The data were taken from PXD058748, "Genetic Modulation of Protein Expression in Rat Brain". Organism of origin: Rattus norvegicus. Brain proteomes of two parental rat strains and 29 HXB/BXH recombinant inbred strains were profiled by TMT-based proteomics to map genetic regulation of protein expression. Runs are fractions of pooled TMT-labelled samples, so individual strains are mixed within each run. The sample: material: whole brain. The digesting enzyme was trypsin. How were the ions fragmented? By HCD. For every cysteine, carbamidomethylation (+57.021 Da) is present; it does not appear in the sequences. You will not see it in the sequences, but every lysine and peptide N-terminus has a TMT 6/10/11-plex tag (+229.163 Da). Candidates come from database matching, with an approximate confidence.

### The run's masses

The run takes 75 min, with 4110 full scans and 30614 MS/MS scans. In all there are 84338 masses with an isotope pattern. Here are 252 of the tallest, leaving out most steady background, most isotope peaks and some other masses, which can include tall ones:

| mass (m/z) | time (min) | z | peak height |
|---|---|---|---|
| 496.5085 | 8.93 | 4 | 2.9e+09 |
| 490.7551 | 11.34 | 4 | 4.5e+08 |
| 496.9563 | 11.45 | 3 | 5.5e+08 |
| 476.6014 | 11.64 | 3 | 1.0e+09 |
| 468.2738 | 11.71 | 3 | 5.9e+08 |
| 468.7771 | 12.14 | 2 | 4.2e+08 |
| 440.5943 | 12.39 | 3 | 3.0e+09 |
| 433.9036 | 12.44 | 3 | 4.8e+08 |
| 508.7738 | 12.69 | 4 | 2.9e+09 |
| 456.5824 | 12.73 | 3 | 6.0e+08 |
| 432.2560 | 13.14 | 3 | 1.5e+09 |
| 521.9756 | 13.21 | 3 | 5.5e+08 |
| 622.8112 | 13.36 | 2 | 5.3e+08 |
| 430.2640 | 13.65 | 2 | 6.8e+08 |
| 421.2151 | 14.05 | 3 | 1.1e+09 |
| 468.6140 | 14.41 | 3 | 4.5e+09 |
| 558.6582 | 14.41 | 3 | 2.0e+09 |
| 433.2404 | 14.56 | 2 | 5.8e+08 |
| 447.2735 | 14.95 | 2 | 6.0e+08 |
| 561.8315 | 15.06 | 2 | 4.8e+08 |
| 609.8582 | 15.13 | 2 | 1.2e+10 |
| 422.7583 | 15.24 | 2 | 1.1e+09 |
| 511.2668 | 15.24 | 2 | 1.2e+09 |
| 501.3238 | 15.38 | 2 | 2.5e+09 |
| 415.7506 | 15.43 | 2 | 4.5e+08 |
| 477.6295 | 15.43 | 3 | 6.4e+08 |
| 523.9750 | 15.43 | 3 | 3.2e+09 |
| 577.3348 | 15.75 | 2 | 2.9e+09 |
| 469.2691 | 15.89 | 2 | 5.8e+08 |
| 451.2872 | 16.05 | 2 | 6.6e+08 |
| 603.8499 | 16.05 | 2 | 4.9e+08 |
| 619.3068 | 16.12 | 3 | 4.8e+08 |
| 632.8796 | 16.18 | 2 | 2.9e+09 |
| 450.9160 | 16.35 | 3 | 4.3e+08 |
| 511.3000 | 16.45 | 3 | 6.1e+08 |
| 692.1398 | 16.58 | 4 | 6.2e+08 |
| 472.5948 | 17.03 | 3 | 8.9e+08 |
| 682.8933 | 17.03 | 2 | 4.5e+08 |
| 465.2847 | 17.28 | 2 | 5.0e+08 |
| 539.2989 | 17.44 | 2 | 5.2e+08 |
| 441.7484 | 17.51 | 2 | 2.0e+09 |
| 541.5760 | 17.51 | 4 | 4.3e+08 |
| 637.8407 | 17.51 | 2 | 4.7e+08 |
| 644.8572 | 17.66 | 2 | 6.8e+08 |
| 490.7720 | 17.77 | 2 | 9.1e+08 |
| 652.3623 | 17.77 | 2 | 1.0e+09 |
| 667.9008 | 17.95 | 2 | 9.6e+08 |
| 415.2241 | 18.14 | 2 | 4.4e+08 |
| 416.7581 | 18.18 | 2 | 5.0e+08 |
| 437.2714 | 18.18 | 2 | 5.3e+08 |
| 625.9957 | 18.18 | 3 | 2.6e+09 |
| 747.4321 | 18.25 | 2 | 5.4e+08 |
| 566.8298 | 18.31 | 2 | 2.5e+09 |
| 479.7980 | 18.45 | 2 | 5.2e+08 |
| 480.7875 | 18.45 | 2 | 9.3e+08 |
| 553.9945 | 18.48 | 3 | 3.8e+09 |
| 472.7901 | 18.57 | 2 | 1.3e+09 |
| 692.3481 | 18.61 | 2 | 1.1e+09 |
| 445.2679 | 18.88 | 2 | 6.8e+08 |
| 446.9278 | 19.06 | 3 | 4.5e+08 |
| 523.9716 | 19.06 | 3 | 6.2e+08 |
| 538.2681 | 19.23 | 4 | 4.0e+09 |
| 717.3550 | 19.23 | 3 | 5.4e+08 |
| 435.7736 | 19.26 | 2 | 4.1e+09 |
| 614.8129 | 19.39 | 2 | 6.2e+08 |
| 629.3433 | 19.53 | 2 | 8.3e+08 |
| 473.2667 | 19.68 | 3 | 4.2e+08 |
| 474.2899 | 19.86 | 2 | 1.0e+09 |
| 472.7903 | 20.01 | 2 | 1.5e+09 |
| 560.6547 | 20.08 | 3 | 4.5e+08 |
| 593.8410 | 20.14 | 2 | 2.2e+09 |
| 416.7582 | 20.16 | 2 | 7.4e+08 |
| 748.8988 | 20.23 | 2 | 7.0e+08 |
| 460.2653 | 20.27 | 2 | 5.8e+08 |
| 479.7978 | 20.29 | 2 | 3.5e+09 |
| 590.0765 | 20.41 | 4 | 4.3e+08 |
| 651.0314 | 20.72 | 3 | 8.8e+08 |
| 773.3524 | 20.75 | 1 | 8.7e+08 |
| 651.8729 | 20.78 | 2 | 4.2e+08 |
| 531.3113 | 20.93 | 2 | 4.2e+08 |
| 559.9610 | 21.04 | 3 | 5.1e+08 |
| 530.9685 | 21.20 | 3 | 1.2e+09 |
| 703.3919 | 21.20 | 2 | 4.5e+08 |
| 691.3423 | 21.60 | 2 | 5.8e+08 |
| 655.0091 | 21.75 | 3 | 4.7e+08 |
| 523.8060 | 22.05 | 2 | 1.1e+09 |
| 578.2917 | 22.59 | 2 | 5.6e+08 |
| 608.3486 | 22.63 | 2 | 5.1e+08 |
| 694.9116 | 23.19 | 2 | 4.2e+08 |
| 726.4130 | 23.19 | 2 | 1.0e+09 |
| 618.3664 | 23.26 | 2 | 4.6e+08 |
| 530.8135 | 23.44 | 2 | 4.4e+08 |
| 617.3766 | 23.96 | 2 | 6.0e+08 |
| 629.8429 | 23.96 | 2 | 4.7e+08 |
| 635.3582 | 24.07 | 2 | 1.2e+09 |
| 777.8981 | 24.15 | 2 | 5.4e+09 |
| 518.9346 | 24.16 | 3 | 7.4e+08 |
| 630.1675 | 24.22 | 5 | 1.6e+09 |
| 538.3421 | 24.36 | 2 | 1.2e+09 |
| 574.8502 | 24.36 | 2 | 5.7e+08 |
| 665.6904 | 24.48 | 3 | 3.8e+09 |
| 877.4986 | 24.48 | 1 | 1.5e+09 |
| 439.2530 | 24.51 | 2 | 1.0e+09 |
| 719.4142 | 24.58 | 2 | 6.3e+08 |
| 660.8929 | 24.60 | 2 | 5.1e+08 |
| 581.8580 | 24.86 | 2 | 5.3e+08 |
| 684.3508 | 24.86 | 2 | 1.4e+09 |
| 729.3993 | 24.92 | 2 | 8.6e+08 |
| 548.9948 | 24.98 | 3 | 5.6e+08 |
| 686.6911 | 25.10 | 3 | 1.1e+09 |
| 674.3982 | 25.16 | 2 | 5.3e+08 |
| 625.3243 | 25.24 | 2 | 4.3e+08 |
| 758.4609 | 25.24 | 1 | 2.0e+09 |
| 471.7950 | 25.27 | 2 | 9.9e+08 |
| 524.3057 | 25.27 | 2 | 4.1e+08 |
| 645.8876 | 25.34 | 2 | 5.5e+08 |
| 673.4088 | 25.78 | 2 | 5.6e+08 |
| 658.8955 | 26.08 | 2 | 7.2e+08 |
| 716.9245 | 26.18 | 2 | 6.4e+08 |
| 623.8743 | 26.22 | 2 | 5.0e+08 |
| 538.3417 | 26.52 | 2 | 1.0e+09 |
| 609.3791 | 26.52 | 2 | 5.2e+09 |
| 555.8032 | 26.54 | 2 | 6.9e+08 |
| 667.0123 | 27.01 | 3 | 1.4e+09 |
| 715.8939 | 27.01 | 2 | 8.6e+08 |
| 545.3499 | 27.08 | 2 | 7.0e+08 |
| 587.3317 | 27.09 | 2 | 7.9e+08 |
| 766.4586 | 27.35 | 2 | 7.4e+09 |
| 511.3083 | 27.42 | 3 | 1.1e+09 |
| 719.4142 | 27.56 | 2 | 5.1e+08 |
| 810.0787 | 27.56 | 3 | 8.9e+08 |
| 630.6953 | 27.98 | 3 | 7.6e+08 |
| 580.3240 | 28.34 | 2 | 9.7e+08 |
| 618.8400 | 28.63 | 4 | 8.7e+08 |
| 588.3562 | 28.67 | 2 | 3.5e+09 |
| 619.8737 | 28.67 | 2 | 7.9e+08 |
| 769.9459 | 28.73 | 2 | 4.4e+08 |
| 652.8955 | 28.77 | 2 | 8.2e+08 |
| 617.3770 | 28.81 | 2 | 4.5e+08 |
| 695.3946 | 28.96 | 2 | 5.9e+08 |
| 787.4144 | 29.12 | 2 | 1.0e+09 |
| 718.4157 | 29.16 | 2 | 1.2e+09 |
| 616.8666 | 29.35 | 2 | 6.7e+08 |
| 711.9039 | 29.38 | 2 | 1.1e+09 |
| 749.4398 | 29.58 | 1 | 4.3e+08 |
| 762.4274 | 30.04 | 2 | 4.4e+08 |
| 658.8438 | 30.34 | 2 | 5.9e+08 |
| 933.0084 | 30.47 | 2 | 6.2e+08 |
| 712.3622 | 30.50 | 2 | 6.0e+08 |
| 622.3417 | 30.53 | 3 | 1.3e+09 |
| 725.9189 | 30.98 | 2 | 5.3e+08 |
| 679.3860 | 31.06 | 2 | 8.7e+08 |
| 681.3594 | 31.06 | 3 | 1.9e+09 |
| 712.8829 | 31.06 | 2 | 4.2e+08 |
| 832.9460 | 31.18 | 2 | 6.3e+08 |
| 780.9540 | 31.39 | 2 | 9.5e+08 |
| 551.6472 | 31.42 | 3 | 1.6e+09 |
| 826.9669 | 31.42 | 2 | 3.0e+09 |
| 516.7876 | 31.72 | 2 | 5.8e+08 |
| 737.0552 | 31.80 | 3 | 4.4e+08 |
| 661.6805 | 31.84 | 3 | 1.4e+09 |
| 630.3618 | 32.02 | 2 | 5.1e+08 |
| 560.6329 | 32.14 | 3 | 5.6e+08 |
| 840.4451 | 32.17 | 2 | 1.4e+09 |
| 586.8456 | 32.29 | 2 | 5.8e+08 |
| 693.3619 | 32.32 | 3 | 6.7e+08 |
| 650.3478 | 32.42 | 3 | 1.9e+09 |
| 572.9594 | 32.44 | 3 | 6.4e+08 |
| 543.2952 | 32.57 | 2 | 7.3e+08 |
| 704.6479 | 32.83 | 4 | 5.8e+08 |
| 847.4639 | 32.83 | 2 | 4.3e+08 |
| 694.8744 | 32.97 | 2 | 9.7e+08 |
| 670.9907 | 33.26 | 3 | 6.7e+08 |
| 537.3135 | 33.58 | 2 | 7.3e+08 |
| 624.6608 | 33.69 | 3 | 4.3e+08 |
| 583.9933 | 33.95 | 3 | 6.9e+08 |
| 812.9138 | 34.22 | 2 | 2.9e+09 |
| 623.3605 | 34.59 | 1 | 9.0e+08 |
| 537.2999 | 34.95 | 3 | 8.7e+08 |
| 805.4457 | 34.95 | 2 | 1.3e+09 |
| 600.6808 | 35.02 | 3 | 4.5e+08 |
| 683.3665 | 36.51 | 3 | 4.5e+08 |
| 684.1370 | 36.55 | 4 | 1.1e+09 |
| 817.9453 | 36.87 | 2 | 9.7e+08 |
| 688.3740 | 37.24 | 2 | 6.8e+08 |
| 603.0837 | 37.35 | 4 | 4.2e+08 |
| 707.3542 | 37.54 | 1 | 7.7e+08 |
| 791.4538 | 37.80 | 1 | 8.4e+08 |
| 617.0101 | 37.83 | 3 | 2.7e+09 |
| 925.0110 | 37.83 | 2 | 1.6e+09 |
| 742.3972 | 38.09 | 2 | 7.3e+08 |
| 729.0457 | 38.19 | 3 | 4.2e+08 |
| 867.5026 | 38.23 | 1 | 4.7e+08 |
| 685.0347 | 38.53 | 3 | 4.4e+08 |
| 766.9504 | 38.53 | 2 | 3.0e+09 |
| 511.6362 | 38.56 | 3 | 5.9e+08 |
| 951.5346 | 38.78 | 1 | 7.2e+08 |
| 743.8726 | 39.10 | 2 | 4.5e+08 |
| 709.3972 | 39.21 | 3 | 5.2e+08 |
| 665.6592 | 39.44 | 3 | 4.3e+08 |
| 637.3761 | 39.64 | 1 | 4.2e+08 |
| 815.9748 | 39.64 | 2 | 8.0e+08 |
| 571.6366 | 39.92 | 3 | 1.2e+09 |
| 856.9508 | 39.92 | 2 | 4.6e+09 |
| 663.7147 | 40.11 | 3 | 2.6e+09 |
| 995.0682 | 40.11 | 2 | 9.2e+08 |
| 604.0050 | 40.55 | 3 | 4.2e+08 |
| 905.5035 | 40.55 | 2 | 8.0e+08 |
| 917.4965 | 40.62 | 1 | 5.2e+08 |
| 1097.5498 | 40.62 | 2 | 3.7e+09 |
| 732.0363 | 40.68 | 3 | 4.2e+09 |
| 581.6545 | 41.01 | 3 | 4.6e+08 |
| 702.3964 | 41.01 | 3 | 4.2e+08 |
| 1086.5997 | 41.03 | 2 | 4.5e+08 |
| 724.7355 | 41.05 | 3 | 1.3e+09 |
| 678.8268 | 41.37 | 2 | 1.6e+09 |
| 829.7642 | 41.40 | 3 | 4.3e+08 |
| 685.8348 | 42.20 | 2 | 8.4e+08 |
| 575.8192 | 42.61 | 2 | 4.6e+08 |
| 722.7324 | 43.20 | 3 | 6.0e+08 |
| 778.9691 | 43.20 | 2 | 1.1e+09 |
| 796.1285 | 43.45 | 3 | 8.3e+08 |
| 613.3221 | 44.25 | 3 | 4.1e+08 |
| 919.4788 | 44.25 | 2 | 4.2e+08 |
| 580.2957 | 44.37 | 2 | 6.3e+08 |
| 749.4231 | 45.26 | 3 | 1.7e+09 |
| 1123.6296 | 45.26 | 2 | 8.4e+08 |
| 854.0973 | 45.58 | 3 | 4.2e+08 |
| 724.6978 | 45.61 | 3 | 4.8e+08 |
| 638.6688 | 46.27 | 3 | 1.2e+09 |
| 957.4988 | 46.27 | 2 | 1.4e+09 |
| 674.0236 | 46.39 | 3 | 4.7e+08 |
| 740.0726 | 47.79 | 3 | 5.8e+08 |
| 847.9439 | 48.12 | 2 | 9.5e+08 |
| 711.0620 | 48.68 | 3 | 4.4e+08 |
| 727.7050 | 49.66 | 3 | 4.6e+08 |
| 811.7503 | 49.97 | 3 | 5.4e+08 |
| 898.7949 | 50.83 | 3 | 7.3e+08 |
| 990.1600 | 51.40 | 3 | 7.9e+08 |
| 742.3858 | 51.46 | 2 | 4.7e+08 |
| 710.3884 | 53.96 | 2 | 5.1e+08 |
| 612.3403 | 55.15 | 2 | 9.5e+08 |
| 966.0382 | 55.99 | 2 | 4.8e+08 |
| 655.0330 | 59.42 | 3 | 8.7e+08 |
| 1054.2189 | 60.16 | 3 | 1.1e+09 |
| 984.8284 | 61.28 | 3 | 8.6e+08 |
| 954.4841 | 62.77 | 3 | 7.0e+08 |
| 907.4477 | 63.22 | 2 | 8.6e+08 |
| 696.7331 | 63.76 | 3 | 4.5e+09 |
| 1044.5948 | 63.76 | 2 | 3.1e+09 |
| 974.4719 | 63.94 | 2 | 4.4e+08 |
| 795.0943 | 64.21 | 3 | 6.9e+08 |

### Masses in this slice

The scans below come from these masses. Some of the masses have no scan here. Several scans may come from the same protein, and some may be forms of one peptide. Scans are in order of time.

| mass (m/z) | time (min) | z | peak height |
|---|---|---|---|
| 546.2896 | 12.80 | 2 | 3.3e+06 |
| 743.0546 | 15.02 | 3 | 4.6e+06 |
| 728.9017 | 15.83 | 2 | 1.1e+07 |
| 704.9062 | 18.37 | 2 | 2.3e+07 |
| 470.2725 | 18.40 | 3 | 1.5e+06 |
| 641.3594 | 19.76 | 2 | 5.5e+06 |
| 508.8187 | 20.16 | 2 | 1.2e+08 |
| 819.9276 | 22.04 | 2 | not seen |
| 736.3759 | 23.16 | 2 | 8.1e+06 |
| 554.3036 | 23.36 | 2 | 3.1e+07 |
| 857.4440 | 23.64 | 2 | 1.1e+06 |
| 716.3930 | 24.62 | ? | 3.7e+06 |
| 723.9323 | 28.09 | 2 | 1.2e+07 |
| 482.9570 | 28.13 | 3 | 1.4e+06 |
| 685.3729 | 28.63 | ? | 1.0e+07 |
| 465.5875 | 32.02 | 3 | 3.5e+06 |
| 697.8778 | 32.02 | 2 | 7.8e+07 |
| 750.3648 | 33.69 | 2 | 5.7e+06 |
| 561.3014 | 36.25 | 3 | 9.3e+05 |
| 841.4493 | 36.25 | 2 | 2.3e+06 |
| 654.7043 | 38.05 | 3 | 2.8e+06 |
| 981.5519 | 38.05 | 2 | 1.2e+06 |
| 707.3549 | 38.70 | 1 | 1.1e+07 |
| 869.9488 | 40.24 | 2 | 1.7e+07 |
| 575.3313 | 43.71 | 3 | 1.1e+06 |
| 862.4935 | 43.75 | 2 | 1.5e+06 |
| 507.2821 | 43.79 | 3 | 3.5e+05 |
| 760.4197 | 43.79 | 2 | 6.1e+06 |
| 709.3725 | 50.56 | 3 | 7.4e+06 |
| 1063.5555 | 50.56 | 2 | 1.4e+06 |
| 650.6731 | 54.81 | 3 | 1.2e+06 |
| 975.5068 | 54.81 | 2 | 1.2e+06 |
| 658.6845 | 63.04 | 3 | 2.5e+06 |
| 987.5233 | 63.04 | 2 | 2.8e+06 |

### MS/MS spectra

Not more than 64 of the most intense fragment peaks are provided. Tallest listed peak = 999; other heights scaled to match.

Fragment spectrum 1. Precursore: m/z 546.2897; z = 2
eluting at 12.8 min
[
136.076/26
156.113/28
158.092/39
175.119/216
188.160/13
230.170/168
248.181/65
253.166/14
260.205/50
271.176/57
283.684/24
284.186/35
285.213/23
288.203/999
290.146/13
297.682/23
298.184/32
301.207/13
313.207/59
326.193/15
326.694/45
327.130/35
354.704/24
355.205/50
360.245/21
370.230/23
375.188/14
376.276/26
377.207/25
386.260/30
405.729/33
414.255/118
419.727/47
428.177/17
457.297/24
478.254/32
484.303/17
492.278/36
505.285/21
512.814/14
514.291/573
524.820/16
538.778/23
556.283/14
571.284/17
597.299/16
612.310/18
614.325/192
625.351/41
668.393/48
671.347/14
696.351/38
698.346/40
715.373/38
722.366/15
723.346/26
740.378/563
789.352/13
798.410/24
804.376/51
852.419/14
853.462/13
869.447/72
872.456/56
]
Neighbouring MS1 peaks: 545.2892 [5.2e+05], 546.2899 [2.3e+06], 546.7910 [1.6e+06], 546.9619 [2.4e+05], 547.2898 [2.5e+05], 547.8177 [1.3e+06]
Peak annotations: 175.12 is y1 +R, 288.20 is y2 +I, 614.33 is y5 +PND, 715.37 is y6 +T, 377.21 is b1 +M(+15.99), 478.25 is b2 +T, 804.38 is b5 +PND, 158.09 is y1-NH3, 271.18 is y2-NH3, 597.30 is y5-NH3, 698.35 is y6-NH3, 414.26 is b2-CH4SO, 625.35 is b4-CH4SO, 740.38 is b5-CH4SO, 853.46 is b6-CH4SO, 514.29 is parent-CH4SO++, 327.13 is int(PND), 428.18 is int(TPND), 230.17 is intact tag
Proposed peptide: M(+15.99)TPNDIR
Match probability: 0.95
Lower-ranked matches: none in contention
Protein: Growth arrest-specific 2 like 1 (Predicted), isoform CRA_b (Gas2l1, A6IKK5)

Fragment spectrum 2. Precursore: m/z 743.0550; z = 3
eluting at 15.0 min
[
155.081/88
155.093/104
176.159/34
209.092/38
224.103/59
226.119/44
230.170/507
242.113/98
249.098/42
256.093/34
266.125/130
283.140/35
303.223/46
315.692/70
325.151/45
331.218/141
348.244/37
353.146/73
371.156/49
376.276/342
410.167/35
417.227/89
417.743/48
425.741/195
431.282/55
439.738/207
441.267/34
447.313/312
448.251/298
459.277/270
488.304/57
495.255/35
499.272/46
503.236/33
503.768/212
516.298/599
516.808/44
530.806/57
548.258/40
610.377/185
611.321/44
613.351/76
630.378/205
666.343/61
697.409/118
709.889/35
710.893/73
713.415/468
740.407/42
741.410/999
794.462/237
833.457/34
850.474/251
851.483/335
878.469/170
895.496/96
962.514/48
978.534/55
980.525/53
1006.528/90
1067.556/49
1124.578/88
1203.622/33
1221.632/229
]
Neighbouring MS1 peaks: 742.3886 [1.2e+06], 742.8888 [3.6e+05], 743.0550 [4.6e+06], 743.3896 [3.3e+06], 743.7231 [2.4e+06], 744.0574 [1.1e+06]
Peak annotations: 376.28 is y1 +K, 447.31 is y2 +A, 610.38 is y3 +Y, 697.41 is y4 +S, 794.46 is y5 +P, 851.48 is y6 +G, 980.53 is y7 +E, 1067.56 is y8 +S, 1124.58 is y9 +G, 1221.63 is y10 +P, 611.32 is y10++, 331.22 is b1 +T, 459.28 is b2 +Q, 516.30 is b3 +G, 613.35 is b4 +P, 741.41 is b5 +Q, 878.47 is b6 +H, 439.74 is b6++, 1006.53 is b7 +Q, 503.77 is b7++, 962.51 is y7-H2O, 1203.62 is y10-H2O, 666.34 is y11-H2O++, 441.27 is b2-H2O, 499.27 is b3-NH3, 495.26 is b7-NH3++, 303.22 is a1, 431.28 is a2, 488.30 is a3, 713.42 is a5, 850.47 is a6, 978.53 is a7, 155.08 is int(GP), 224.10 is int(PGS-H2O), 226.12 is int(PQ), 242.11 is int(PGS), 266.13 is int(QH), 283.14 is int(QGP), 371.16 is int(PGSE), 230.17 is intact tag
Proposed peptide: TQGPQHQPGSEGPSYAK
Match probability: 0.99
Lower-ranked matches: none in contention
Protein: Mitochondrial import inner membrane translocase subunit TIM50 (Timm50, D3ZJX5)

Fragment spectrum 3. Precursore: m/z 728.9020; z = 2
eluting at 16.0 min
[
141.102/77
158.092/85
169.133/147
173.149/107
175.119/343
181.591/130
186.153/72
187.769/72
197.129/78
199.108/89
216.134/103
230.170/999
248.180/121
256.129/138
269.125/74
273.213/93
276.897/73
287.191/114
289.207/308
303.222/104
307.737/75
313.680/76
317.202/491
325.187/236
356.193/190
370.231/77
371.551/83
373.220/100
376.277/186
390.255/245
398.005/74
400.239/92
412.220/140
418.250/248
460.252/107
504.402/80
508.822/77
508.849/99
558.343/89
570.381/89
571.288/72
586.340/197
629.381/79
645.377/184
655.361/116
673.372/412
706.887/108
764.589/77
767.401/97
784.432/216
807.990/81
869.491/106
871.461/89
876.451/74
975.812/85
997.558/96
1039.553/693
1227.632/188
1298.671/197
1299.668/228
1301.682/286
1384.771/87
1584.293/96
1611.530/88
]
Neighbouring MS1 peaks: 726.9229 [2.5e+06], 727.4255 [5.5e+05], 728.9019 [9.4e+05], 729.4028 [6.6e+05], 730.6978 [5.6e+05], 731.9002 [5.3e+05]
Peak annotations: 175.12 is y1 +R, 373.22 is y3 +PT, 460.25 is y4 +S, 784.43 is y7 +PVQ, 871.46 is y8 +S, 1039.55 is y10 +PA, 317.20 is b1 +S, 418.25 is b2 +T, 586.34 is b4 +PA, 673.37 is b5 +S, 869.49 is b7 +PV, 997.56 is b8 +Q, 158.09 is y1-NH3, 356.19 is y3-NH3, 571.29 is y5-NH3, 767.40 is y7-NH3, 400.24 is b2-H2O, 655.36 is b5-H2O, 289.21 is a1, 390.26 is a2, 558.34 is a4, 645.38 is a5, 169.13 is int(PV-CO), 197.13 is int(PV), 199.11 is int(TP), 256.13 is int(PAS), 325.19 is int(PVQ), 412.22 is int(SPVQ), 230.17 is intact tag
Proposed peptide: STPASPVQSPTR
Match probability: 0.99
Lower-ranked matches: none in contention
Protein: Beta-adducin (Add2, Q05764)

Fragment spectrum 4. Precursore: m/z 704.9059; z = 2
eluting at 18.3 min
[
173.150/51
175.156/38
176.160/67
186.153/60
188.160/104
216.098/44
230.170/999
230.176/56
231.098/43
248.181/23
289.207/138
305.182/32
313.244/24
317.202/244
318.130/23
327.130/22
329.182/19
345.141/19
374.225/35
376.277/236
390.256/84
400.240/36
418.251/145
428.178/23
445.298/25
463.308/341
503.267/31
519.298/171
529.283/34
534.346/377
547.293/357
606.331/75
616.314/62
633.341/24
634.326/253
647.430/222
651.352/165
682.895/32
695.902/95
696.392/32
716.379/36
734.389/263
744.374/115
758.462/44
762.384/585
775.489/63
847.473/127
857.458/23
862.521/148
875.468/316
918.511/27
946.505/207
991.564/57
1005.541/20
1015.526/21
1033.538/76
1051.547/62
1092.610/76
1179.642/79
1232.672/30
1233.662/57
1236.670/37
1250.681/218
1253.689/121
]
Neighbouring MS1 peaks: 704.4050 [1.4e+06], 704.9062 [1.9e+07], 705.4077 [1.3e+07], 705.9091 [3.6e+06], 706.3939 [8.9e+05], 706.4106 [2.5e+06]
Peak annotations: 376.28 is y1 +K, 463.31 is y2 +S, 534.35 is y3 +A, 647.43 is y4 +L, 775.49 is y5 +Q, 862.52 is y6 +S, 991.56 is y7 +E, 1092.61 is y8 +T, 317.20 is b1 +S, 418.25 is b2 +T, 547.29 is b3 +E, 634.33 is b4 +S, 762.38 is b5 +Q, 875.47 is b6 +L, 946.51 is b7 +A, 1033.54 is b8 +S, 445.30 is y2-H2O, 758.46 is y5-NH3, 400.24 is b2-H2O, 529.28 is b3-H2O, 616.31 is b4-H2O, 744.37 is b5-H2O, 857.46 is b6-H2O, 1015.53 is b8-H2O, 289.21 is a1, 390.26 is a2, 519.30 is a3, 606.33 is a4, 734.39 is a5, 847.47 is a6, 918.51 is a7, 1005.54 is a8, 695.90 is parent-H2O++, 696.39 is parent-NH3++, 216.10 is int(SQ), 231.10 is int(TE), 318.13 is int(TES), 327.13 is int(ESQ-H2O), 329.18 is int(SQL), 345.14 is int(ESQ), 230.17 is intact tag
Proposed peptide: STESQLASK
Match probability: 0.99
Lower-ranked matches: none in contention
Protein: Beta-adducin (Add2, Q05764)

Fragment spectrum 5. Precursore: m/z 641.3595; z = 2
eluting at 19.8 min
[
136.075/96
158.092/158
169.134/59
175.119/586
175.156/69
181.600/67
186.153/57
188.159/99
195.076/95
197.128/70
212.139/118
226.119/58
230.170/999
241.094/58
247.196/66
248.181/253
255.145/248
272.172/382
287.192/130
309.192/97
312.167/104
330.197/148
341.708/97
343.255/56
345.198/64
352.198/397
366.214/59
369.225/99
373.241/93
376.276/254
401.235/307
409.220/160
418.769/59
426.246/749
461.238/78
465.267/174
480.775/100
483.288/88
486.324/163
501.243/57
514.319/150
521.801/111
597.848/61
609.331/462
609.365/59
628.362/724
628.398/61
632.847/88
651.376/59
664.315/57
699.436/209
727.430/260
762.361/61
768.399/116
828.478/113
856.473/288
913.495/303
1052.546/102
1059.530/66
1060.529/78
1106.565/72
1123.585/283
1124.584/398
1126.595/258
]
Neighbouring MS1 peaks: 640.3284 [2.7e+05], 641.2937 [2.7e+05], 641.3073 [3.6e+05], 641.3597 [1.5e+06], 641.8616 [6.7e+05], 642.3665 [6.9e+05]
Peak annotations: 175.12 is y1 +R, 272.17 is y2 +P, 369.23 is y3 +P, 426.25 is y4 +G, 768.40 is y7 +NVE, 287.19 is b1 +G, 401.24 is b2 +N, 514.32 is b3 +I, 628.36 is b4 +N, 727.43 is b5 +V, 856.47 is b6 +E, 913.50 is b7 +G, 158.09 is y1-NH3, 255.15 is y2-NH3, 352.20 is y3-NH3, 409.22 is y4-NH3, 373.24 is a2, 486.32 is a3, 699.44 is a5, 828.48 is a6, 632.85 is parent-NH3++, 230.17 is intact tag
Proposed peptide: GNINVEGPPR
Match probability: 0.99
Lower-ranked matches: none in contention
Protein: Basigin (Bsg, P26453)

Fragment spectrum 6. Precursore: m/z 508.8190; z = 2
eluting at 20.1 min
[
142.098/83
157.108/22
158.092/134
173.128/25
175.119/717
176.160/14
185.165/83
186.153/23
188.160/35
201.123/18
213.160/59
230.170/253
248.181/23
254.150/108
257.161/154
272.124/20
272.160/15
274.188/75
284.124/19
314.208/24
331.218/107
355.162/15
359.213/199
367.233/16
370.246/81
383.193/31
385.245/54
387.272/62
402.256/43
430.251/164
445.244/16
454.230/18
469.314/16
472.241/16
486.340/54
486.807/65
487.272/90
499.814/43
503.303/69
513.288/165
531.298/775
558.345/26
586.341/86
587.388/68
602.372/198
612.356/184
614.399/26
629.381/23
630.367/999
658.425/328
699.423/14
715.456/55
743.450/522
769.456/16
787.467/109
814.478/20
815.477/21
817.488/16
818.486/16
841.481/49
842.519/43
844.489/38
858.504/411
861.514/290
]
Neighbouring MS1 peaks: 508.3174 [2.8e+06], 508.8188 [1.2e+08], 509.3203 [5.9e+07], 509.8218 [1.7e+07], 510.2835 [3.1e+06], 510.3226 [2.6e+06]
Peak annotations: 175.12 is y1 +R, 274.19 is y2 +V, 387.27 is y3 +L, 486.34 is y4 +V, 587.39 is y5 +T, 658.43 is y6 +A, 359.21 is b1 +E, 430.25 is b2 +A, 531.30 is b3 +T, 630.37 is b4 +V, 743.45 is b5 +L, 842.52 is b6 +V, 157.11 is y1-H2O, 158.09 is y1-NH3, 257.16 is y2-NH3, 370.25 is y3-NH3, 469.31 is y4-NH3, 513.29 is b3-H2O, 612.36 is b4-H2O, 331.22 is a1, 402.26 is a2, 503.30 is a3, 602.37 is a4, 715.46 is a5, 499.81 is parent-H2O++, 173.13 is int(TV-CO), 185.17 is int(VL-CO), 201.12 is int(TV), 213.16 is int(VL), 254.15 is int(ATV-H2O), 272.16 is int(ATV), 314.21 is int(TVL), 385.25 is int(ATVL), 230.17 is intact tag
Proposed peptide: EATVLVR
Match probability: 0.99
Lower-ranked matches: none in contention
Protein: Contactin-2 (Cntn2, P22063)

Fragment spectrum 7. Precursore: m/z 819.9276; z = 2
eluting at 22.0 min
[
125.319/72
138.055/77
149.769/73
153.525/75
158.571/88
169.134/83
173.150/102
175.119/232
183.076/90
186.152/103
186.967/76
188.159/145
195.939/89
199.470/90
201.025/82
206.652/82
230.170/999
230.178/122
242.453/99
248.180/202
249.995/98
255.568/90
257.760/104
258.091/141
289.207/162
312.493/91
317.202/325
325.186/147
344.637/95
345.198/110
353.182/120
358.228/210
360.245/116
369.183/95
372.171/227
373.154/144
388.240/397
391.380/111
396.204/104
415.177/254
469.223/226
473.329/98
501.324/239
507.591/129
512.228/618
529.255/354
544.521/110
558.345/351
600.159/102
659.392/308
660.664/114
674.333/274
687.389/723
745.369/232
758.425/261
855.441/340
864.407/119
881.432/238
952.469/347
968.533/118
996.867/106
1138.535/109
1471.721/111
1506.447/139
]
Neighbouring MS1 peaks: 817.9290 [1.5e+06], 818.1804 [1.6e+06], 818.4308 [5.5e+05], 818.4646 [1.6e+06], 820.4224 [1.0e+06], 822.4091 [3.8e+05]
Peak annotations: 175.12 is y1 +R, 529.26 is y4 +PPC, 881.43 is y8, 952.47 is y9 +A, 1138.54 is y11 +GE, 317.20 is b1 +S, 388.24 is b2 +A, 501.32 is b3 +L, 558.35 is b4 +G, 687.39 is b5 +E, 758.43 is b6 +A, 415.18 is y3-NH3, 512.23 is y4-NH3, 864.41 is y8-NH3, 289.21 is a1, 360.25 is a2, 473.33 is a3, 659.39 is a5, 258.09 is int(PC), 353.18 is int(PPGT), 230.17 is intact tag
Proposed peptide: SALGEAPPGTPPCR
Match probability: 0.99
Lower-ranked matches: none in contention
Protein: Zinc finger protein 428 (Zfp428, D4A7Q6)

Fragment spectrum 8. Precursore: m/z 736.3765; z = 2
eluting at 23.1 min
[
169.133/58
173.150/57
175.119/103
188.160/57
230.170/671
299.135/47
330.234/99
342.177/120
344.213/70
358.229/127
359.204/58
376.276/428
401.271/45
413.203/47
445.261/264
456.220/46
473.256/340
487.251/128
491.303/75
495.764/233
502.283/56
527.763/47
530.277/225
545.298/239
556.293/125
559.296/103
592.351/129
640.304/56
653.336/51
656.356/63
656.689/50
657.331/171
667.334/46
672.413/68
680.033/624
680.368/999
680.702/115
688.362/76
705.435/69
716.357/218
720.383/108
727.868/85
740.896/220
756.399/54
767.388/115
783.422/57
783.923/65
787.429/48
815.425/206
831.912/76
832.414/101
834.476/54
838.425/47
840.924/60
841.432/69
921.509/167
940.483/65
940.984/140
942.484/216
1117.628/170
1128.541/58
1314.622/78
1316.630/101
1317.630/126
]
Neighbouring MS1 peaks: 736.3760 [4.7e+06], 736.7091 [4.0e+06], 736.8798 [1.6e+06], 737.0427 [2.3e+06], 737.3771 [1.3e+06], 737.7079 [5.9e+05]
Peak annotations: 175.12 is y1 +R, 359.20 is y3 +PS, 657.33 is y6 +PSN, 756.40 is y7 +V, 942.48 is y8 +W, 1128.54 is y10 +GE, 344.21 is b1 +N, 530.28 is b3 +GE, 716.36 is b4 +W, 815.43 is b5 +V, 342.18 is y3-NH3, 456.22 is y4-NH3, 640.30 is y6-NH3, 502.28 is a3, 688.36 is a4, 787.43 is a5, 727.87 is parent-NH3++, 299.14 is int(PSN), 230.17 is intact tag
Proposed peptide: NGEWVPSNPSR
Match probability: 0.99
Lower-ranked matches: none in contention
Protein: Complement factor H (Cfh, Q91YB6)

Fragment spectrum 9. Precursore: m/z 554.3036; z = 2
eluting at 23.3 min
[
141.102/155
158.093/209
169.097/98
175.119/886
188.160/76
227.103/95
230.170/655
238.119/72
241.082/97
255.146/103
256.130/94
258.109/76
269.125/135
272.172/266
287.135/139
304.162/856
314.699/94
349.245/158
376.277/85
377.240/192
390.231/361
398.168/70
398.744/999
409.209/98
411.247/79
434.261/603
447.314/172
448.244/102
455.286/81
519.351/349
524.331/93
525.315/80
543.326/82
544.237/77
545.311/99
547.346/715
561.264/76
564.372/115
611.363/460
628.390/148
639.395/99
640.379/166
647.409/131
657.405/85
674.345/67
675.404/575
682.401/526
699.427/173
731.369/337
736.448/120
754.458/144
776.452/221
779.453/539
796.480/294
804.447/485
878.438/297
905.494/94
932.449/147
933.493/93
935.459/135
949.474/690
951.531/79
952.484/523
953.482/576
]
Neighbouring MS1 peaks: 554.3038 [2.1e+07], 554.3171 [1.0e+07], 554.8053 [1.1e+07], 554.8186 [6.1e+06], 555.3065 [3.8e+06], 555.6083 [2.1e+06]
Peak annotations: 175.12 is y1 +R, 304.16 is y2 +E, 561.26 is y4 +QE, 674.35 is y5 +I, 731.37 is y6 +G, 377.24 is b1 +F, 434.26 is b2 +G, 547.35 is b3 +I, 675.40 is b4 +Q, 804.45 is b5 +E, 933.49 is b6 +E, 158.09 is y1-NH3, 287.14 is y2-NH3, 544.24 is y4-NH3, 349.25 is a1, 519.35 is a3, 647.41 is a4, 776.45 is a5, 905.49 is a6, 230.17 is intact tag
Proposed peptide: FGIQEER
Match probability: 0.99
Lower-ranked matches: none in contention
Protein: WASH complex subunit 4 (Washc4, A0ABK0LHS6)

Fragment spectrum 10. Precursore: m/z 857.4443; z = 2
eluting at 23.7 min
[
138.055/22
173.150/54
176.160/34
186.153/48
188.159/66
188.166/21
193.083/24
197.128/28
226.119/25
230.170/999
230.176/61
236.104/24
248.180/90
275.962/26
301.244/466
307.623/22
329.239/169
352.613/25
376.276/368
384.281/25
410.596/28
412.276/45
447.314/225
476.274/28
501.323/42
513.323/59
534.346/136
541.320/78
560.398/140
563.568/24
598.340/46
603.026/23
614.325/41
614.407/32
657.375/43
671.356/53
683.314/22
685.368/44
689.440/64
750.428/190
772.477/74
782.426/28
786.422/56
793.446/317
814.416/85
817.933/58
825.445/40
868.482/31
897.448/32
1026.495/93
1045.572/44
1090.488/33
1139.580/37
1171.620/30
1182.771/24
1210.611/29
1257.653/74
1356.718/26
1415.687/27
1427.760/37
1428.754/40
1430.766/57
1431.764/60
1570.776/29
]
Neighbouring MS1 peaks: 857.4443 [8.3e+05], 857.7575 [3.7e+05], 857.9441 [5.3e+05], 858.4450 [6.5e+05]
Peak annotations: 376.28 is y1 +K, 447.31 is y2 +A, 560.40 is y3 +L, 689.44 is y4 +E, 329.24 is b1 +V, 476.27 is b2 +M(+15.99), 772.48 is y5-CH4SO, 1045.57 is y8-CH4SO, 412.28 is b2-CH4SO, 541.32 is b3-CH4SO, 598.34 is b4-CH4SO, 685.37 is b5-CH4SO, 814.42 is b6-CH4SO, 1090.49 is b8-CH4SO, 301.24 is a1, 825.45 is parent-CH4SO++, 230.17 is intact tag
Proposed peptide: VM(+15.99)EGSEM(+15.99)ELAK
Match probability: 0.99
Lower-ranked matches: none in contention
Protein: Nuclear mitotic apparatus protein 1 (Numa1, F1LW91)

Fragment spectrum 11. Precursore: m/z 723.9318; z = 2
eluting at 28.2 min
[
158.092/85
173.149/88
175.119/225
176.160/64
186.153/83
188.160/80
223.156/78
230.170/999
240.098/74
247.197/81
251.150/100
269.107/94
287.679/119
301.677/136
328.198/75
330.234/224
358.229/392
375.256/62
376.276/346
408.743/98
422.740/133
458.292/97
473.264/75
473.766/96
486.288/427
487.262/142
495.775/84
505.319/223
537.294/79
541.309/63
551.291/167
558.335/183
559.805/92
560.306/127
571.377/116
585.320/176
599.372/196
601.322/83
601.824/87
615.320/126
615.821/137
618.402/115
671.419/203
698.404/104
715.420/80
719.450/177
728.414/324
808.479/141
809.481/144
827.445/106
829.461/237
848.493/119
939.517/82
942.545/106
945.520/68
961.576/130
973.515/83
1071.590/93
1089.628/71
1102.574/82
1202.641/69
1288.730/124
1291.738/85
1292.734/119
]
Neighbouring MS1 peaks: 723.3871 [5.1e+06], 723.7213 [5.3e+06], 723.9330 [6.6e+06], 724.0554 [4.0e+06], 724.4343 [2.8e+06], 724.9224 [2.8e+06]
Peak annotations: 376.28 is y1 +K, 505.32 is y2 +E, 618.40 is y3 +L, 719.45 is y4 +T, 848.49 is y5 +E, 961.58 is y6 +L, 1089.63 is y7 +Q, 358.23 is b1 +Q, 486.29 is b2 +Q, 599.37 is b3 +L, 728.41 is b4 +E, 829.46 is b5 +T, 942.55 is b6 +L, 1071.59 is b7 +E, 330.23 is a1, 458.29 is a2, 571.38 is a3, 715.42 is parent-NH3++, 230.17 is intact tag
Proposed peptide: QQLETLEK
Match probability: 0.99
Lower-ranked matches: none in contention
Protein: Nuclear mitotic apparatus protein 1 (Numa1, F1LW91)

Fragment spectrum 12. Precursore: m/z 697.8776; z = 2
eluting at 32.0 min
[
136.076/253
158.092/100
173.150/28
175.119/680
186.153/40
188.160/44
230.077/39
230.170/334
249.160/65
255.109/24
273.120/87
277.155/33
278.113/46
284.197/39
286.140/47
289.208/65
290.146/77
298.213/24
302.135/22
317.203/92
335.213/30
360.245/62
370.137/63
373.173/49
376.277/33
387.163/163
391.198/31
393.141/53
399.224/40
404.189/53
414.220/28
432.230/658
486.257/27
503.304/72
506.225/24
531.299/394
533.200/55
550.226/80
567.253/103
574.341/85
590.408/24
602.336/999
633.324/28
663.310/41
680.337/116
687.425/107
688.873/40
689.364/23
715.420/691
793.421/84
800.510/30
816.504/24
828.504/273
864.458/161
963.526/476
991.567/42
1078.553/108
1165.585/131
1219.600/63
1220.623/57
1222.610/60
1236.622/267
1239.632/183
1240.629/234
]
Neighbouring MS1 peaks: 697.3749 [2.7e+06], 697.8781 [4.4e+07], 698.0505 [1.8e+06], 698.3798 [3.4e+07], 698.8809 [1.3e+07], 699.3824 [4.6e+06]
Peak annotations: 175.12 is y1 +R, 290.15 is y2 +D, 404.19 is y3 +N, 567.25 is y4 +Y, 680.34 is y5 +L, 793.42 is y6 +I, 864.46 is y7 +A, 963.53 is y8 +V, 1078.55 is y9 +D, 317.20 is b1 +S, 432.23 is b2 +D, 531.30 is b3 +V, 602.34 is b4 +A, 715.42 is b5 +I, 828.50 is b6 +L, 991.57 is b7 +Y, 158.09 is y1-NH3, 273.12 is y2-NH3, 387.16 is y3-NH3, 550.23 is y4-NH3, 663.31 is y5-NH3, 414.22 is b2-H2O, 289.21 is a1, 503.30 is a3, 574.34 is a4, 687.43 is a5, 800.51 is a6, 688.87 is parent-H2O++, 689.36 is parent-NH3++, 230.08 is int(ND), 249.16 is int(LY-CO), 277.16 is int(LY), 278.11 is int(YN), 284.20 is int(VAI), 286.14 is int(DVA), 298.21 is int(AIL), 391.20 is int(LYN), 393.14 is int(YND), 399.22 is int(DVAI), 506.23 is int(LYND), 136.08 is imm. Y, 230.17 is intact tag
Proposed peptide: SDVAILYNDR
Match probability: 0.99
Lower-ranked matches: none in contention
Protein: Phosphodiesterase (Pde1a, A0A8I5Y792)

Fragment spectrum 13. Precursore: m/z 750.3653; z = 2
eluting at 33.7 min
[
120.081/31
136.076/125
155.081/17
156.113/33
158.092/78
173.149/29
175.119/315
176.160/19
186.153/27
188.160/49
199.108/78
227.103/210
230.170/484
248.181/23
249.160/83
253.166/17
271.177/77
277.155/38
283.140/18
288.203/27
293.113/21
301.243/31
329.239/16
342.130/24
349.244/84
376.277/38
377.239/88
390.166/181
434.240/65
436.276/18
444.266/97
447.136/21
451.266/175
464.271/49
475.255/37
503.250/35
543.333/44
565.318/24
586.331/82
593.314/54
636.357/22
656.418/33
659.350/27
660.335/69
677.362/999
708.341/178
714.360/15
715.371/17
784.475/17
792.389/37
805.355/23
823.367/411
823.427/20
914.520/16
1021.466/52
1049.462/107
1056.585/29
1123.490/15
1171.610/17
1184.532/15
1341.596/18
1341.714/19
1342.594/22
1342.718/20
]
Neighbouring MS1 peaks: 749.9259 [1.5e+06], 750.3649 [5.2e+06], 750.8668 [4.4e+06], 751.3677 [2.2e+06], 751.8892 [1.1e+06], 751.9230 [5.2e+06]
Peak annotations: 175.12 is y1 +R, 288.20 is y2 +L, 451.27 is y3 +Y, 677.36 is y5 +PE, 792.39 is y6 +D, 1123.49 is y9 +SED, 377.24 is b1 +F, 464.27 is b2 +S, 593.31 is b3 +E, 708.34 is b4 +D, 823.37 is b5 +D, 1049.46 is b7 +PE, 158.09 is y1-NH3, 271.18 is y2-NH3, 434.24 is y3-NH3, 659.35 is y5-H2O, 660.34 is y5-NH3, 805.36 is b5-H2O, 349.24 is a1, 436.28 is a2, 565.32 is a3, 1021.47 is a7, 199.11 is int(PE-CO), 227.10 is int(PE), 249.16 is int(YL-CO), 277.16 is int(YL), 293.11 is int(EY), 342.13 is int(DPE), 390.17 is int(PEY), 447.14 is int(SEDD), 503.25 is int(PEYL), 120.08 is imm. F, 136.08 is imm. Y, 230.17 is intact tag
Proposed peptide: FSEDDPEYLR
Match probability: 0.99
Lower-ranked matches: none in contention
Protein: Beta-adducin (Add2, Q05764)
Likely also present: VDVIQEPGLSGR, 2+, precursor 749.92. Ions: 444.27 is b2, 543.33 is b3, 586.33 is y6, 656.42 is b4, 715.37 is y7, 784.48 is b5

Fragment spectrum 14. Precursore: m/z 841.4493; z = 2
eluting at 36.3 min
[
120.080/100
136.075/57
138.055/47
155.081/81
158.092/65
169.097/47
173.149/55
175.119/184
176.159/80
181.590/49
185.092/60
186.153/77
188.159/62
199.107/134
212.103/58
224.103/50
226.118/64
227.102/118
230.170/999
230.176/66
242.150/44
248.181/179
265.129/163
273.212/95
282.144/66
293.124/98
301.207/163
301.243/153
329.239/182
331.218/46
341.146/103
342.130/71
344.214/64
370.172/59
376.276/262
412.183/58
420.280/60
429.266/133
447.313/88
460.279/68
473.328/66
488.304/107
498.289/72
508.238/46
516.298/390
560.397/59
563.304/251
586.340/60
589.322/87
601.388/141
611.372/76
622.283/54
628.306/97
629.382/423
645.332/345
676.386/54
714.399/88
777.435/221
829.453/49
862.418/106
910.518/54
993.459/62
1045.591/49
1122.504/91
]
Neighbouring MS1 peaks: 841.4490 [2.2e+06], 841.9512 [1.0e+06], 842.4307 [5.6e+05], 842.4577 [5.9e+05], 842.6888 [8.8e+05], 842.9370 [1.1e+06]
Against scan 10, the neutral mass is about 31.99 Da lighter. The peaks in common include scan 10's b1, y1, y2 and y3.
Peak annotations: 376.28 is y1 +K, 447.31 is y2 +A, 560.40 is y3 +L, 329.24 is b1 +V, 460.28 is b2 +M, 589.32 is b3 +E, 862.42 is b6 +GSE, 993.46 is b7 +M, 1122.50 is b8 +E, 301.24 is a1, 230.17 is intact tag
Proposed peptide: VMEGSEMELAK
Match probability: 0.99
Lower-ranked matches: none in contention
Protein: Nuclear mitotic apparatus protein 1 (Numa1, F1LW91)

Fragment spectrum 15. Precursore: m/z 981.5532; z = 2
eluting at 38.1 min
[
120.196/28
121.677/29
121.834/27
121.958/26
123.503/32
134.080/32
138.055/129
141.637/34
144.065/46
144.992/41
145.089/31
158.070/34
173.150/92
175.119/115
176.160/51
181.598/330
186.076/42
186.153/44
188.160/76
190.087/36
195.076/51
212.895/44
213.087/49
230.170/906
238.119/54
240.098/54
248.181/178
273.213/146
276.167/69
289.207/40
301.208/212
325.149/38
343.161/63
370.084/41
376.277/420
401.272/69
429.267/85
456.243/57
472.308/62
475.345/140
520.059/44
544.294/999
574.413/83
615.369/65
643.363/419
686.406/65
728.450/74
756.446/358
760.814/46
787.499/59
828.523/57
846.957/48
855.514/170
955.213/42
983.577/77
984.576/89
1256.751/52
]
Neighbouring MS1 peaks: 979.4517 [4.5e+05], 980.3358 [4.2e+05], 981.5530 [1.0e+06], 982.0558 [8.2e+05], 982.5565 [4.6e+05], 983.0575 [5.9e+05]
Peak annotations: 376.28 is y1 +K, 475.35 is y2 +V, 574.41 is y3 +V, 301.21 is b1 +A, 429.27 is b2 +Q, 544.29 is b3 +D, 643.36 is b4 +V, 756.45 is b5 +L, 855.51 is b6 +V, 983.58 is b7 +Q, 273.21 is a1, 401.27 is a2, 615.37 is a4, 728.45 is a5, 343.16 is int(QDV), 456.24 is int(QDVL), 230.17 is intact tag, 984.58 is b7 isotope
Proposed peptide: AQDVLVQEM(+15.99)EVVK
Match probability: 0.99
Lower-ranked matches: none in contention
Protein: Cell division cycle 5-like protein (Cdc5l, O08837)

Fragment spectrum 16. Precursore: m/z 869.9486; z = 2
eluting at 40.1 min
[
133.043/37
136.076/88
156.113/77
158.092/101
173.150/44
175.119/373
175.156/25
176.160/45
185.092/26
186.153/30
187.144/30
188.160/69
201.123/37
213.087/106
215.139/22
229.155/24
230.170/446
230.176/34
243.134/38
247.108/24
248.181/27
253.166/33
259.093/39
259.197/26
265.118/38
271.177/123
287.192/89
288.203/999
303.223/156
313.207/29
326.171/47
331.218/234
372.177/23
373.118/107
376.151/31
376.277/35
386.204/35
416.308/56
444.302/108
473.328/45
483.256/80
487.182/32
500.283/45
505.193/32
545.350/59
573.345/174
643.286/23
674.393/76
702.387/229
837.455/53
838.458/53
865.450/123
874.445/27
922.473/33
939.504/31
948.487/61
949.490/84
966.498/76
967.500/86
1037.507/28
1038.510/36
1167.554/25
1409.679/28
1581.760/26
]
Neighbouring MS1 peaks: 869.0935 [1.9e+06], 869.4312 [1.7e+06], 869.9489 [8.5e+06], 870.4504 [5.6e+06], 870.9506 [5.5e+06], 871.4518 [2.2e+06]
Peak annotations: 175.12 is y1 +R, 288.20 is y2 +L, 500.28 is y4 +PD, 874.45 is y7 +TIC, 1037.51 is y8 +Y, 331.22 is b1 +T, 444.30 is b2 +I, 573.35 is b3 +E, 702.39 is b4 +E, 865.45 is b5 +Y, 966.50 is b6 +T, 158.09 is y1-NH3, 271.18 is y2-NH3, 386.20 is y3-NH3, 483.26 is y4-NH3, 643.29 is y5-NH3, 948.49 is b6-H2O, 303.22 is a1, 416.31 is a2, 545.35 is a3, 674.39 is a4, 837.46 is a5, 185.09 is int(PD-CO), 187.14 is int(TI-CO), 213.09 is int(PD), 215.14 is int(TI), 243.13 is int(IE), 247.11 is int(YT-H2O), 259.09 is int(EE), 265.12 is int(YT), 326.17 is int(PDL), 372.18 is int(IEE), 373.12 is int(CPD), 133.04 is imm. C(cam), 136.08 is imm. Y, 230.17 is intact tag, 838.46 is a5 isotope, 967.50 is b6 isotope, 1038.51 is y8 isotope
Proposed peptide: TIEEYTICPDLR
Match probability: 0.99
Lower-ranked matches: none in contention
Protein: Phosphoglucomutase 5 (Pgm5, A0A8I6AHF8)

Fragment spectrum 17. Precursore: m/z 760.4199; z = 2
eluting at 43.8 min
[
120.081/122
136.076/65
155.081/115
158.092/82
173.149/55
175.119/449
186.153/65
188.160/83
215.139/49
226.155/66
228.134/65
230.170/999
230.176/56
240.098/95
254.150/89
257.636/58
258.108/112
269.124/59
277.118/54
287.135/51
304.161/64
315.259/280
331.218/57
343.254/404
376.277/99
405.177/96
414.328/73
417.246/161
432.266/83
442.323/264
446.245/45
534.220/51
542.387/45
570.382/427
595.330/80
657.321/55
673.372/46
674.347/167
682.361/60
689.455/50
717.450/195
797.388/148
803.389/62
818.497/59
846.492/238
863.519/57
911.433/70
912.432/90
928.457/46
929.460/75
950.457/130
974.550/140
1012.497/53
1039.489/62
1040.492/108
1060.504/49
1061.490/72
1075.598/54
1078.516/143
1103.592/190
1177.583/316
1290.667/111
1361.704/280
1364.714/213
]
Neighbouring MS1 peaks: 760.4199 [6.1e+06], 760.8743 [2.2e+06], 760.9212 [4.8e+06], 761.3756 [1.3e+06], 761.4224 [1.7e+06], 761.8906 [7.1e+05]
Peak annotations: 175.12 is y1 +R, 304.16 is y2 +E, 417.25 is y3 +I, 674.35 is y5 +QE, 803.39 is y6 +E, 950.46 is y7 +F, 1078.52 is y8 +Q, 1177.58 is y9 +V, 343.25 is b1 +L, 442.32 is b2 +V, 570.38 is b3 +Q, 717.45 is b4 +F, 846.49 is b5 +E, 974.55 is b6 +Q, 1103.59 is b7 +E, 158.09 is y1-NH3, 287.14 is y2-NH3, 657.32 is y5-NH3, 1060.50 is y8-H2O, 1061.49 is y8-NH3, 315.26 is a1, 414.33 is a2, 542.39 is a3, 689.46 is a4, 818.50 is a5, 1075.60 is a7, 228.13 is int(VQ), 240.10 is int(EQ-H2O), 258.11 is int(EQ), 277.12 is int(FE), 405.18 is int(QFE), 534.22 is int(FEQE), 120.08 is imm. F, 230.17 is intact tag
Proposed peptide: LVQFEQEIER
Match probability: 0.99
Lower-ranked matches: none in contention
Protein: Growth arrest-specific 2 like 1 (Predicted), isoform CRA_b (Gas2l1, A6IKK5)

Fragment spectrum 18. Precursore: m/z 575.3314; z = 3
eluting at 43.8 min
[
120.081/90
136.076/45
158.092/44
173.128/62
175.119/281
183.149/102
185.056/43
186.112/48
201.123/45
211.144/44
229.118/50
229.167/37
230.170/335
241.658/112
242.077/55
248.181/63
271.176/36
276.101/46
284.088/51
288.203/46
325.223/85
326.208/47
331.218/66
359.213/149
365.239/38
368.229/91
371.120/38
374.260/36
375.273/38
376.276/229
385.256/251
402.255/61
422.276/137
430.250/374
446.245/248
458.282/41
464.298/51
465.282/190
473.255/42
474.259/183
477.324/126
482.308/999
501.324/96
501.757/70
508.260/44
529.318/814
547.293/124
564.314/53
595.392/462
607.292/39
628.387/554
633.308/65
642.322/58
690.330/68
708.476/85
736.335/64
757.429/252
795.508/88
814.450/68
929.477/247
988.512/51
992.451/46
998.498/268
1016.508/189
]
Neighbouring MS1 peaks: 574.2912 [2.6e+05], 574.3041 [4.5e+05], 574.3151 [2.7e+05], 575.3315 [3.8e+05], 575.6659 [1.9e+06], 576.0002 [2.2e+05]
Peak annotations: 175.12 is y1 +R, 288.20 is y2 +L, 385.26 is y3 +P, 482.31 is y4 +P, 241.66 is y4++, 595.39 is y5 +L, 708.48 is y6 +I, 795.51 is y7 +S, 359.21 is b1 +E, 430.25 is b2 +A, 529.32 is b3 +V, 628.39 is b4 +V, 757.43 is b5 +E, 814.45 is b6 +G, 929.48 is b7 +D, 1016.51 is b8 +S, 158.09 is y1-NH3, 271.18 is y2-NH3, 368.23 is y3-NH3, 464.30 is y4-H2O, 465.28 is y4-NH3, 998.50 is b8-H2O, 331.22 is a1, 402.26 is a2, 501.32 is a3, 988.51 is a8, 173.13 is int(SI-CO), 183.15 is int(LP-CO), 201.12 is int(SI), 211.14 is int(LP), 229.12 is int(VE), 230.17 is intact tag
Proposed peptide: EAVVEGDSILPPLR
Match probability: 0.99
Lower-ranked matches: none in contention
Protein: Zinc finger CCCH-type with G patch domain-containing protein (Zgpat, Q5PPF5)

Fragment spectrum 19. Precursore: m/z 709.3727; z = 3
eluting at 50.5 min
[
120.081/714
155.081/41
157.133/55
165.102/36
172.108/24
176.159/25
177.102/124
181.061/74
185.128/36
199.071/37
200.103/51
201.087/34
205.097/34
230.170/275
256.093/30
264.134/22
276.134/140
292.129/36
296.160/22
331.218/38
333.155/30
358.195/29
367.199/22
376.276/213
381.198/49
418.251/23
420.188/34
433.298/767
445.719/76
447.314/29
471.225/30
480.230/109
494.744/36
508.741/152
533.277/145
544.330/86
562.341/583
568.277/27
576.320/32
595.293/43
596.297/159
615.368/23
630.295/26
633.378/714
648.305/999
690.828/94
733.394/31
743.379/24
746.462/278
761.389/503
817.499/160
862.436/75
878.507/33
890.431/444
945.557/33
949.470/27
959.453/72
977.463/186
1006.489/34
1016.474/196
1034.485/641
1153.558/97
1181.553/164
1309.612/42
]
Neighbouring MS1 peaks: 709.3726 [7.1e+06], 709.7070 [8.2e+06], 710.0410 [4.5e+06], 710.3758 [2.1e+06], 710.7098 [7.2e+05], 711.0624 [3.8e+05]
Peak annotations: 376.28 is y1 +K, 433.30 is y2 +G, 562.34 is y3 +E, 633.38 is y4 +A, 746.46 is y5 +L, 817.50 is y6 +A, 945.56 is y7 +Q, 331.22 is b1 +T, 418.25 is b2 +S, 533.28 is b3 +D, 648.31 is b4 +D, 761.39 is b5 +I, 890.43 is b6 +E, 977.46 is b7 +S, 1034.49 is b8 +G, 1181.55 is b9 +F, 1309.61 is b10 +Q, 544.33 is y3-H2O, 615.37 is y4-H2O, 630.30 is b4-H2O, 743.38 is b5-H2O, 959.45 is b7-H2O, 1016.47 is b8-H2O, 733.39 is a5, 862.44 is a6, 949.47 is a7, 1006.49 is a8, 1153.56 is a9, 157.13 is int(AL-CO), 172.11 is int(QA-CO), 177.10 is int(GF-CO), 185.13 is int(AL), 200.10 is int(QA), 201.09 is int(AE), 205.10 is int(GF), 276.13 is int(FQ), 292.13 is int(SGF), 333.16 is int(GFQ), 420.19 is int(SGFQ), 120.08 is imm. F, 230.17 is intact tag
Proposed peptide: TSDDIESGFQALAEGK
Match probability: 0.99
Lower-ranked matches: none in contention
Protein: Spectrin alpha chain, erythrocytic 1 (Spta1, D4A678)

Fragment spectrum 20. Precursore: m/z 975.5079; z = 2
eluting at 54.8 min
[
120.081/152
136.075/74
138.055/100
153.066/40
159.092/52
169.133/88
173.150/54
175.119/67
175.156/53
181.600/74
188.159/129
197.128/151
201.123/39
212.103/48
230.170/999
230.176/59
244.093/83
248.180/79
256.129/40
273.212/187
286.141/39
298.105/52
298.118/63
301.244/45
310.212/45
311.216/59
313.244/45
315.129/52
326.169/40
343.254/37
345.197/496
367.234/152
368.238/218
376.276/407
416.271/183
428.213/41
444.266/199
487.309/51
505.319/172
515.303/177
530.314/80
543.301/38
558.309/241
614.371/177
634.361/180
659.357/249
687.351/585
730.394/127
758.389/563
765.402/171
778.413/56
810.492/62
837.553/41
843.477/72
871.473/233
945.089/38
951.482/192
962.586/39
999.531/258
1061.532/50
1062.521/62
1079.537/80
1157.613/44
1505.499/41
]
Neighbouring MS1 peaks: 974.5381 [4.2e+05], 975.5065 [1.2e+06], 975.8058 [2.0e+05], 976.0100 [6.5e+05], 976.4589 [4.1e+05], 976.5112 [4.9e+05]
Peak annotations: 376.28 is y1 +K, 505.32 is y2 +E, 634.36 is y3 +E, 765.40 is y4 +M, 951.48 is y5 +W, 1079.54 is y6 +Q, 345.20 is b1 +D, 444.27 is b2 +V, 558.31 is b3 +N, 687.35 is b4 +E, 758.39 is b5 +A, 871.47 is b6 +I, 999.53 is b7 +Q, 487.31 is y2-H2O, 1061.53 is y6-H2O, 1062.52 is y6-NH3, 416.27 is a2, 530.31 is a3, 659.36 is a4, 730.39 is a5, 843.48 is a6, 244.09 is int(NE), 315.13 is int(NEA), 428.21 is int(NEAI), 159.09 is imm. W, 230.17 is intact tag
Proposed peptide: DVNEAIQWMEEK
Match probability: 0.99
Lower-ranked matches: none in contention
Protein: Spectrin alpha chain, erythrocytic 1 (Spta1, D4A678)

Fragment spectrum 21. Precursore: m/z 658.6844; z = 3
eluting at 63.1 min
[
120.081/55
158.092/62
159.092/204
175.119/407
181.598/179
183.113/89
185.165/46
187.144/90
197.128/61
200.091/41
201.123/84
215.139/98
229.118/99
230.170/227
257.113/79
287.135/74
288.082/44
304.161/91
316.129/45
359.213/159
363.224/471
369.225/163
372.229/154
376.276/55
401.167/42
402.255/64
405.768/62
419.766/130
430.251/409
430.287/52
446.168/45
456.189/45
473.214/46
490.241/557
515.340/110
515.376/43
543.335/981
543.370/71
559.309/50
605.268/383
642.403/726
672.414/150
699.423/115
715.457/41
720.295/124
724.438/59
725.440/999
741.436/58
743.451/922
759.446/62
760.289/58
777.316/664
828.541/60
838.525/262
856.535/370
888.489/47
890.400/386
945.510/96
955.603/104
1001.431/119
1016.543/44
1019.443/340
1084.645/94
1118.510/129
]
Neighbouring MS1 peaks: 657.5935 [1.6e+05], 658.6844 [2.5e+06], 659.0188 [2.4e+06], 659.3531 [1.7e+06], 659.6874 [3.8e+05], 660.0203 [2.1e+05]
Peak annotations: 175.12 is y1 +R, 304.16 is y2 +E, 490.24 is y3 +W, 605.27 is y4 +D, 720.30 is y5 +D, 777.32 is y6 +G, 890.40 is y7 +L, 1019.44 is y8 +E, 1118.51 is y9 +V, 359.21 is b1 +E, 430.25 is b2 +A, 543.34 is b3 +I, 642.40 is b4 +V, 743.45 is b5 +T, 856.54 is b6 +L, 955.60 is b7 +V, 1084.65 is b8 +E, 158.09 is y1-NH3, 287.14 is y2-NH3, 473.21 is y3-NH3, 760.29 is y6-NH3, 1001.43 is y8-H2O, 725.44 is b5-H2O, 838.53 is b6-H2O, 402.26 is a2, 515.34 is a3, 715.46 is a5, 828.54 is a6, 183.11 is int(VT-H2O), 187.14 is int(TL-CO), 197.13 is int(TL-H2O), 201.12 is int(VT), 215.14 is int(TL), 229.12 is int(VE), 288.08 is int(GDD), 316.13 is int(WE), 401.17 is int(LGDD), 159.09 is imm. W, 230.17 is intact tag
Proposed peptide: EAIVTLVELGDDWER
Match probability: 0.99
Lower-ranked matches: none in contention
Protein: Spectrin alpha chain, erythrocytic 1 (Spta1, D4A678)

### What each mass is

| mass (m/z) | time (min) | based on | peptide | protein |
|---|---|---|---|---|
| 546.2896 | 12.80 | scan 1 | M(+15.99)TPNDIR | Gas2l1 |
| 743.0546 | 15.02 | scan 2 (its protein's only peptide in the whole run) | TQGPQHQPGSEGPSYAK | Timm50 (rests on one peptide) |
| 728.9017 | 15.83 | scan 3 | STPASPVQSPTR | Add2 |
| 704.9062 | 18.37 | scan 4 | STESQLASK | Add2 |
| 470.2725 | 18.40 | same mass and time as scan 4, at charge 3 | STESQLASK | Add2 |
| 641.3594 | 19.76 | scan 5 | GNINVEGPPR | Bsg |
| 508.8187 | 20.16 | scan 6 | EATVLVR | Cntn2 |
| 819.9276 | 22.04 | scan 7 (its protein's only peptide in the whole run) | SALGEAPPGTPPCR | Zfp428 (rests on one peptide) |
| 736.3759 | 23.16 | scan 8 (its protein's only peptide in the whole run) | NGEWVPSNPSR | Cfh (rests on one peptide) |
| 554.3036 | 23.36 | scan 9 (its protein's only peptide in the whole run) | FGIQEER | Washc4 (rests on one peptide) |
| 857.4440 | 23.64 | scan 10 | VM(+15.99)EGSEM(+15.99)ELAK | Numa1 |
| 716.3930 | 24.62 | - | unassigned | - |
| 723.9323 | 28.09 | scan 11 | QQLETLEK | Numa1 |
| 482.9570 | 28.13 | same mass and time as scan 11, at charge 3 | QQLETLEK | Numa1 |
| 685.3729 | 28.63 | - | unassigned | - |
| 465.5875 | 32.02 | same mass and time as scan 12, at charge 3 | SDVAILYNDR | Pde1a |
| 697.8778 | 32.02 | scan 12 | SDVAILYNDR | Pde1a |
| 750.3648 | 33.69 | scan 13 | FSEDDPEYLR | Add2 |
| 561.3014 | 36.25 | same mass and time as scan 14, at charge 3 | VMEGSEMELAK | Numa1 |
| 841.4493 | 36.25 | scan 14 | VMEGSEMELAK | Numa1 |
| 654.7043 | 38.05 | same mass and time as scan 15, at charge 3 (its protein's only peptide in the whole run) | AQDVLVQEM(+15.99)EVVK | Cdc5l (rests on one peptide) |
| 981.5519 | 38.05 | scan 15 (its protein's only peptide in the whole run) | AQDVLVQEM(+15.99)EVVK | Cdc5l (rests on one peptide) |
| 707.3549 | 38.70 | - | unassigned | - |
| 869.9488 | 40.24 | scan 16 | TIEEYTICPDLR | Pgm5 |
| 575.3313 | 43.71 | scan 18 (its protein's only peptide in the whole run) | EAVVEGDSILPPLR | Zgpat (rests on one peptide) |
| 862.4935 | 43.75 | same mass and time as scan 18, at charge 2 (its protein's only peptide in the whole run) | EAVVEGDSILPPLR | Zgpat (rests on one peptide) |
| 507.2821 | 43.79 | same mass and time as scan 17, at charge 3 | LVQFEQEIER | Gas2l1 |
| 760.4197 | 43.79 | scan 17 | LVQFEQEIER | Gas2l1 |
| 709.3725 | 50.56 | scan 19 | TSDDIESGFQALAEGK | Spta1 |
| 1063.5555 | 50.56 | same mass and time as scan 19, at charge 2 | TSDDIESGFQALAEGK | Spta1 |
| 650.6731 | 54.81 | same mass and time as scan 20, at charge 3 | DVNEAIQWMEEK | Spta1 |
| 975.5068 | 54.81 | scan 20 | DVNEAIQWMEEK | Spta1 |
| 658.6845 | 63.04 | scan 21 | EAIVTLVELGDDWER | Spta1 |
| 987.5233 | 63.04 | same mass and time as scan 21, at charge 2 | EAIVTLVELGDDWER | Spta1 |

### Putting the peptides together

- Scans 1 and 17: 2 peptides of Growth arrest-specific 2 like 1 (Predicted), isoform CRA_b (Gas2l1, A6IKK5). These scans cover residues 157-166 and 200-206 of its 678 residues.
- Scans 3, 4 and 13: 3 peptides of Beta-adducin (Add2, Q05764). These scans cover residues 24-33, 532-540 and 598-609 of its 725 residues.
- Scans 10, 11 and 14: 2 peptides of Nuclear mitotic apparatus protein 1 (Numa1, F1LW91). These scans cover residues 87-97 and 598-605 of its 2106 residues.
- Scans 19, 20 and 21: 3 peptides of Spectrin alpha chain, erythrocytic 1 (Spta1, D4A678). These scans cover residues 176-190, 270-281 and 2349-2364 of its 2415 residues.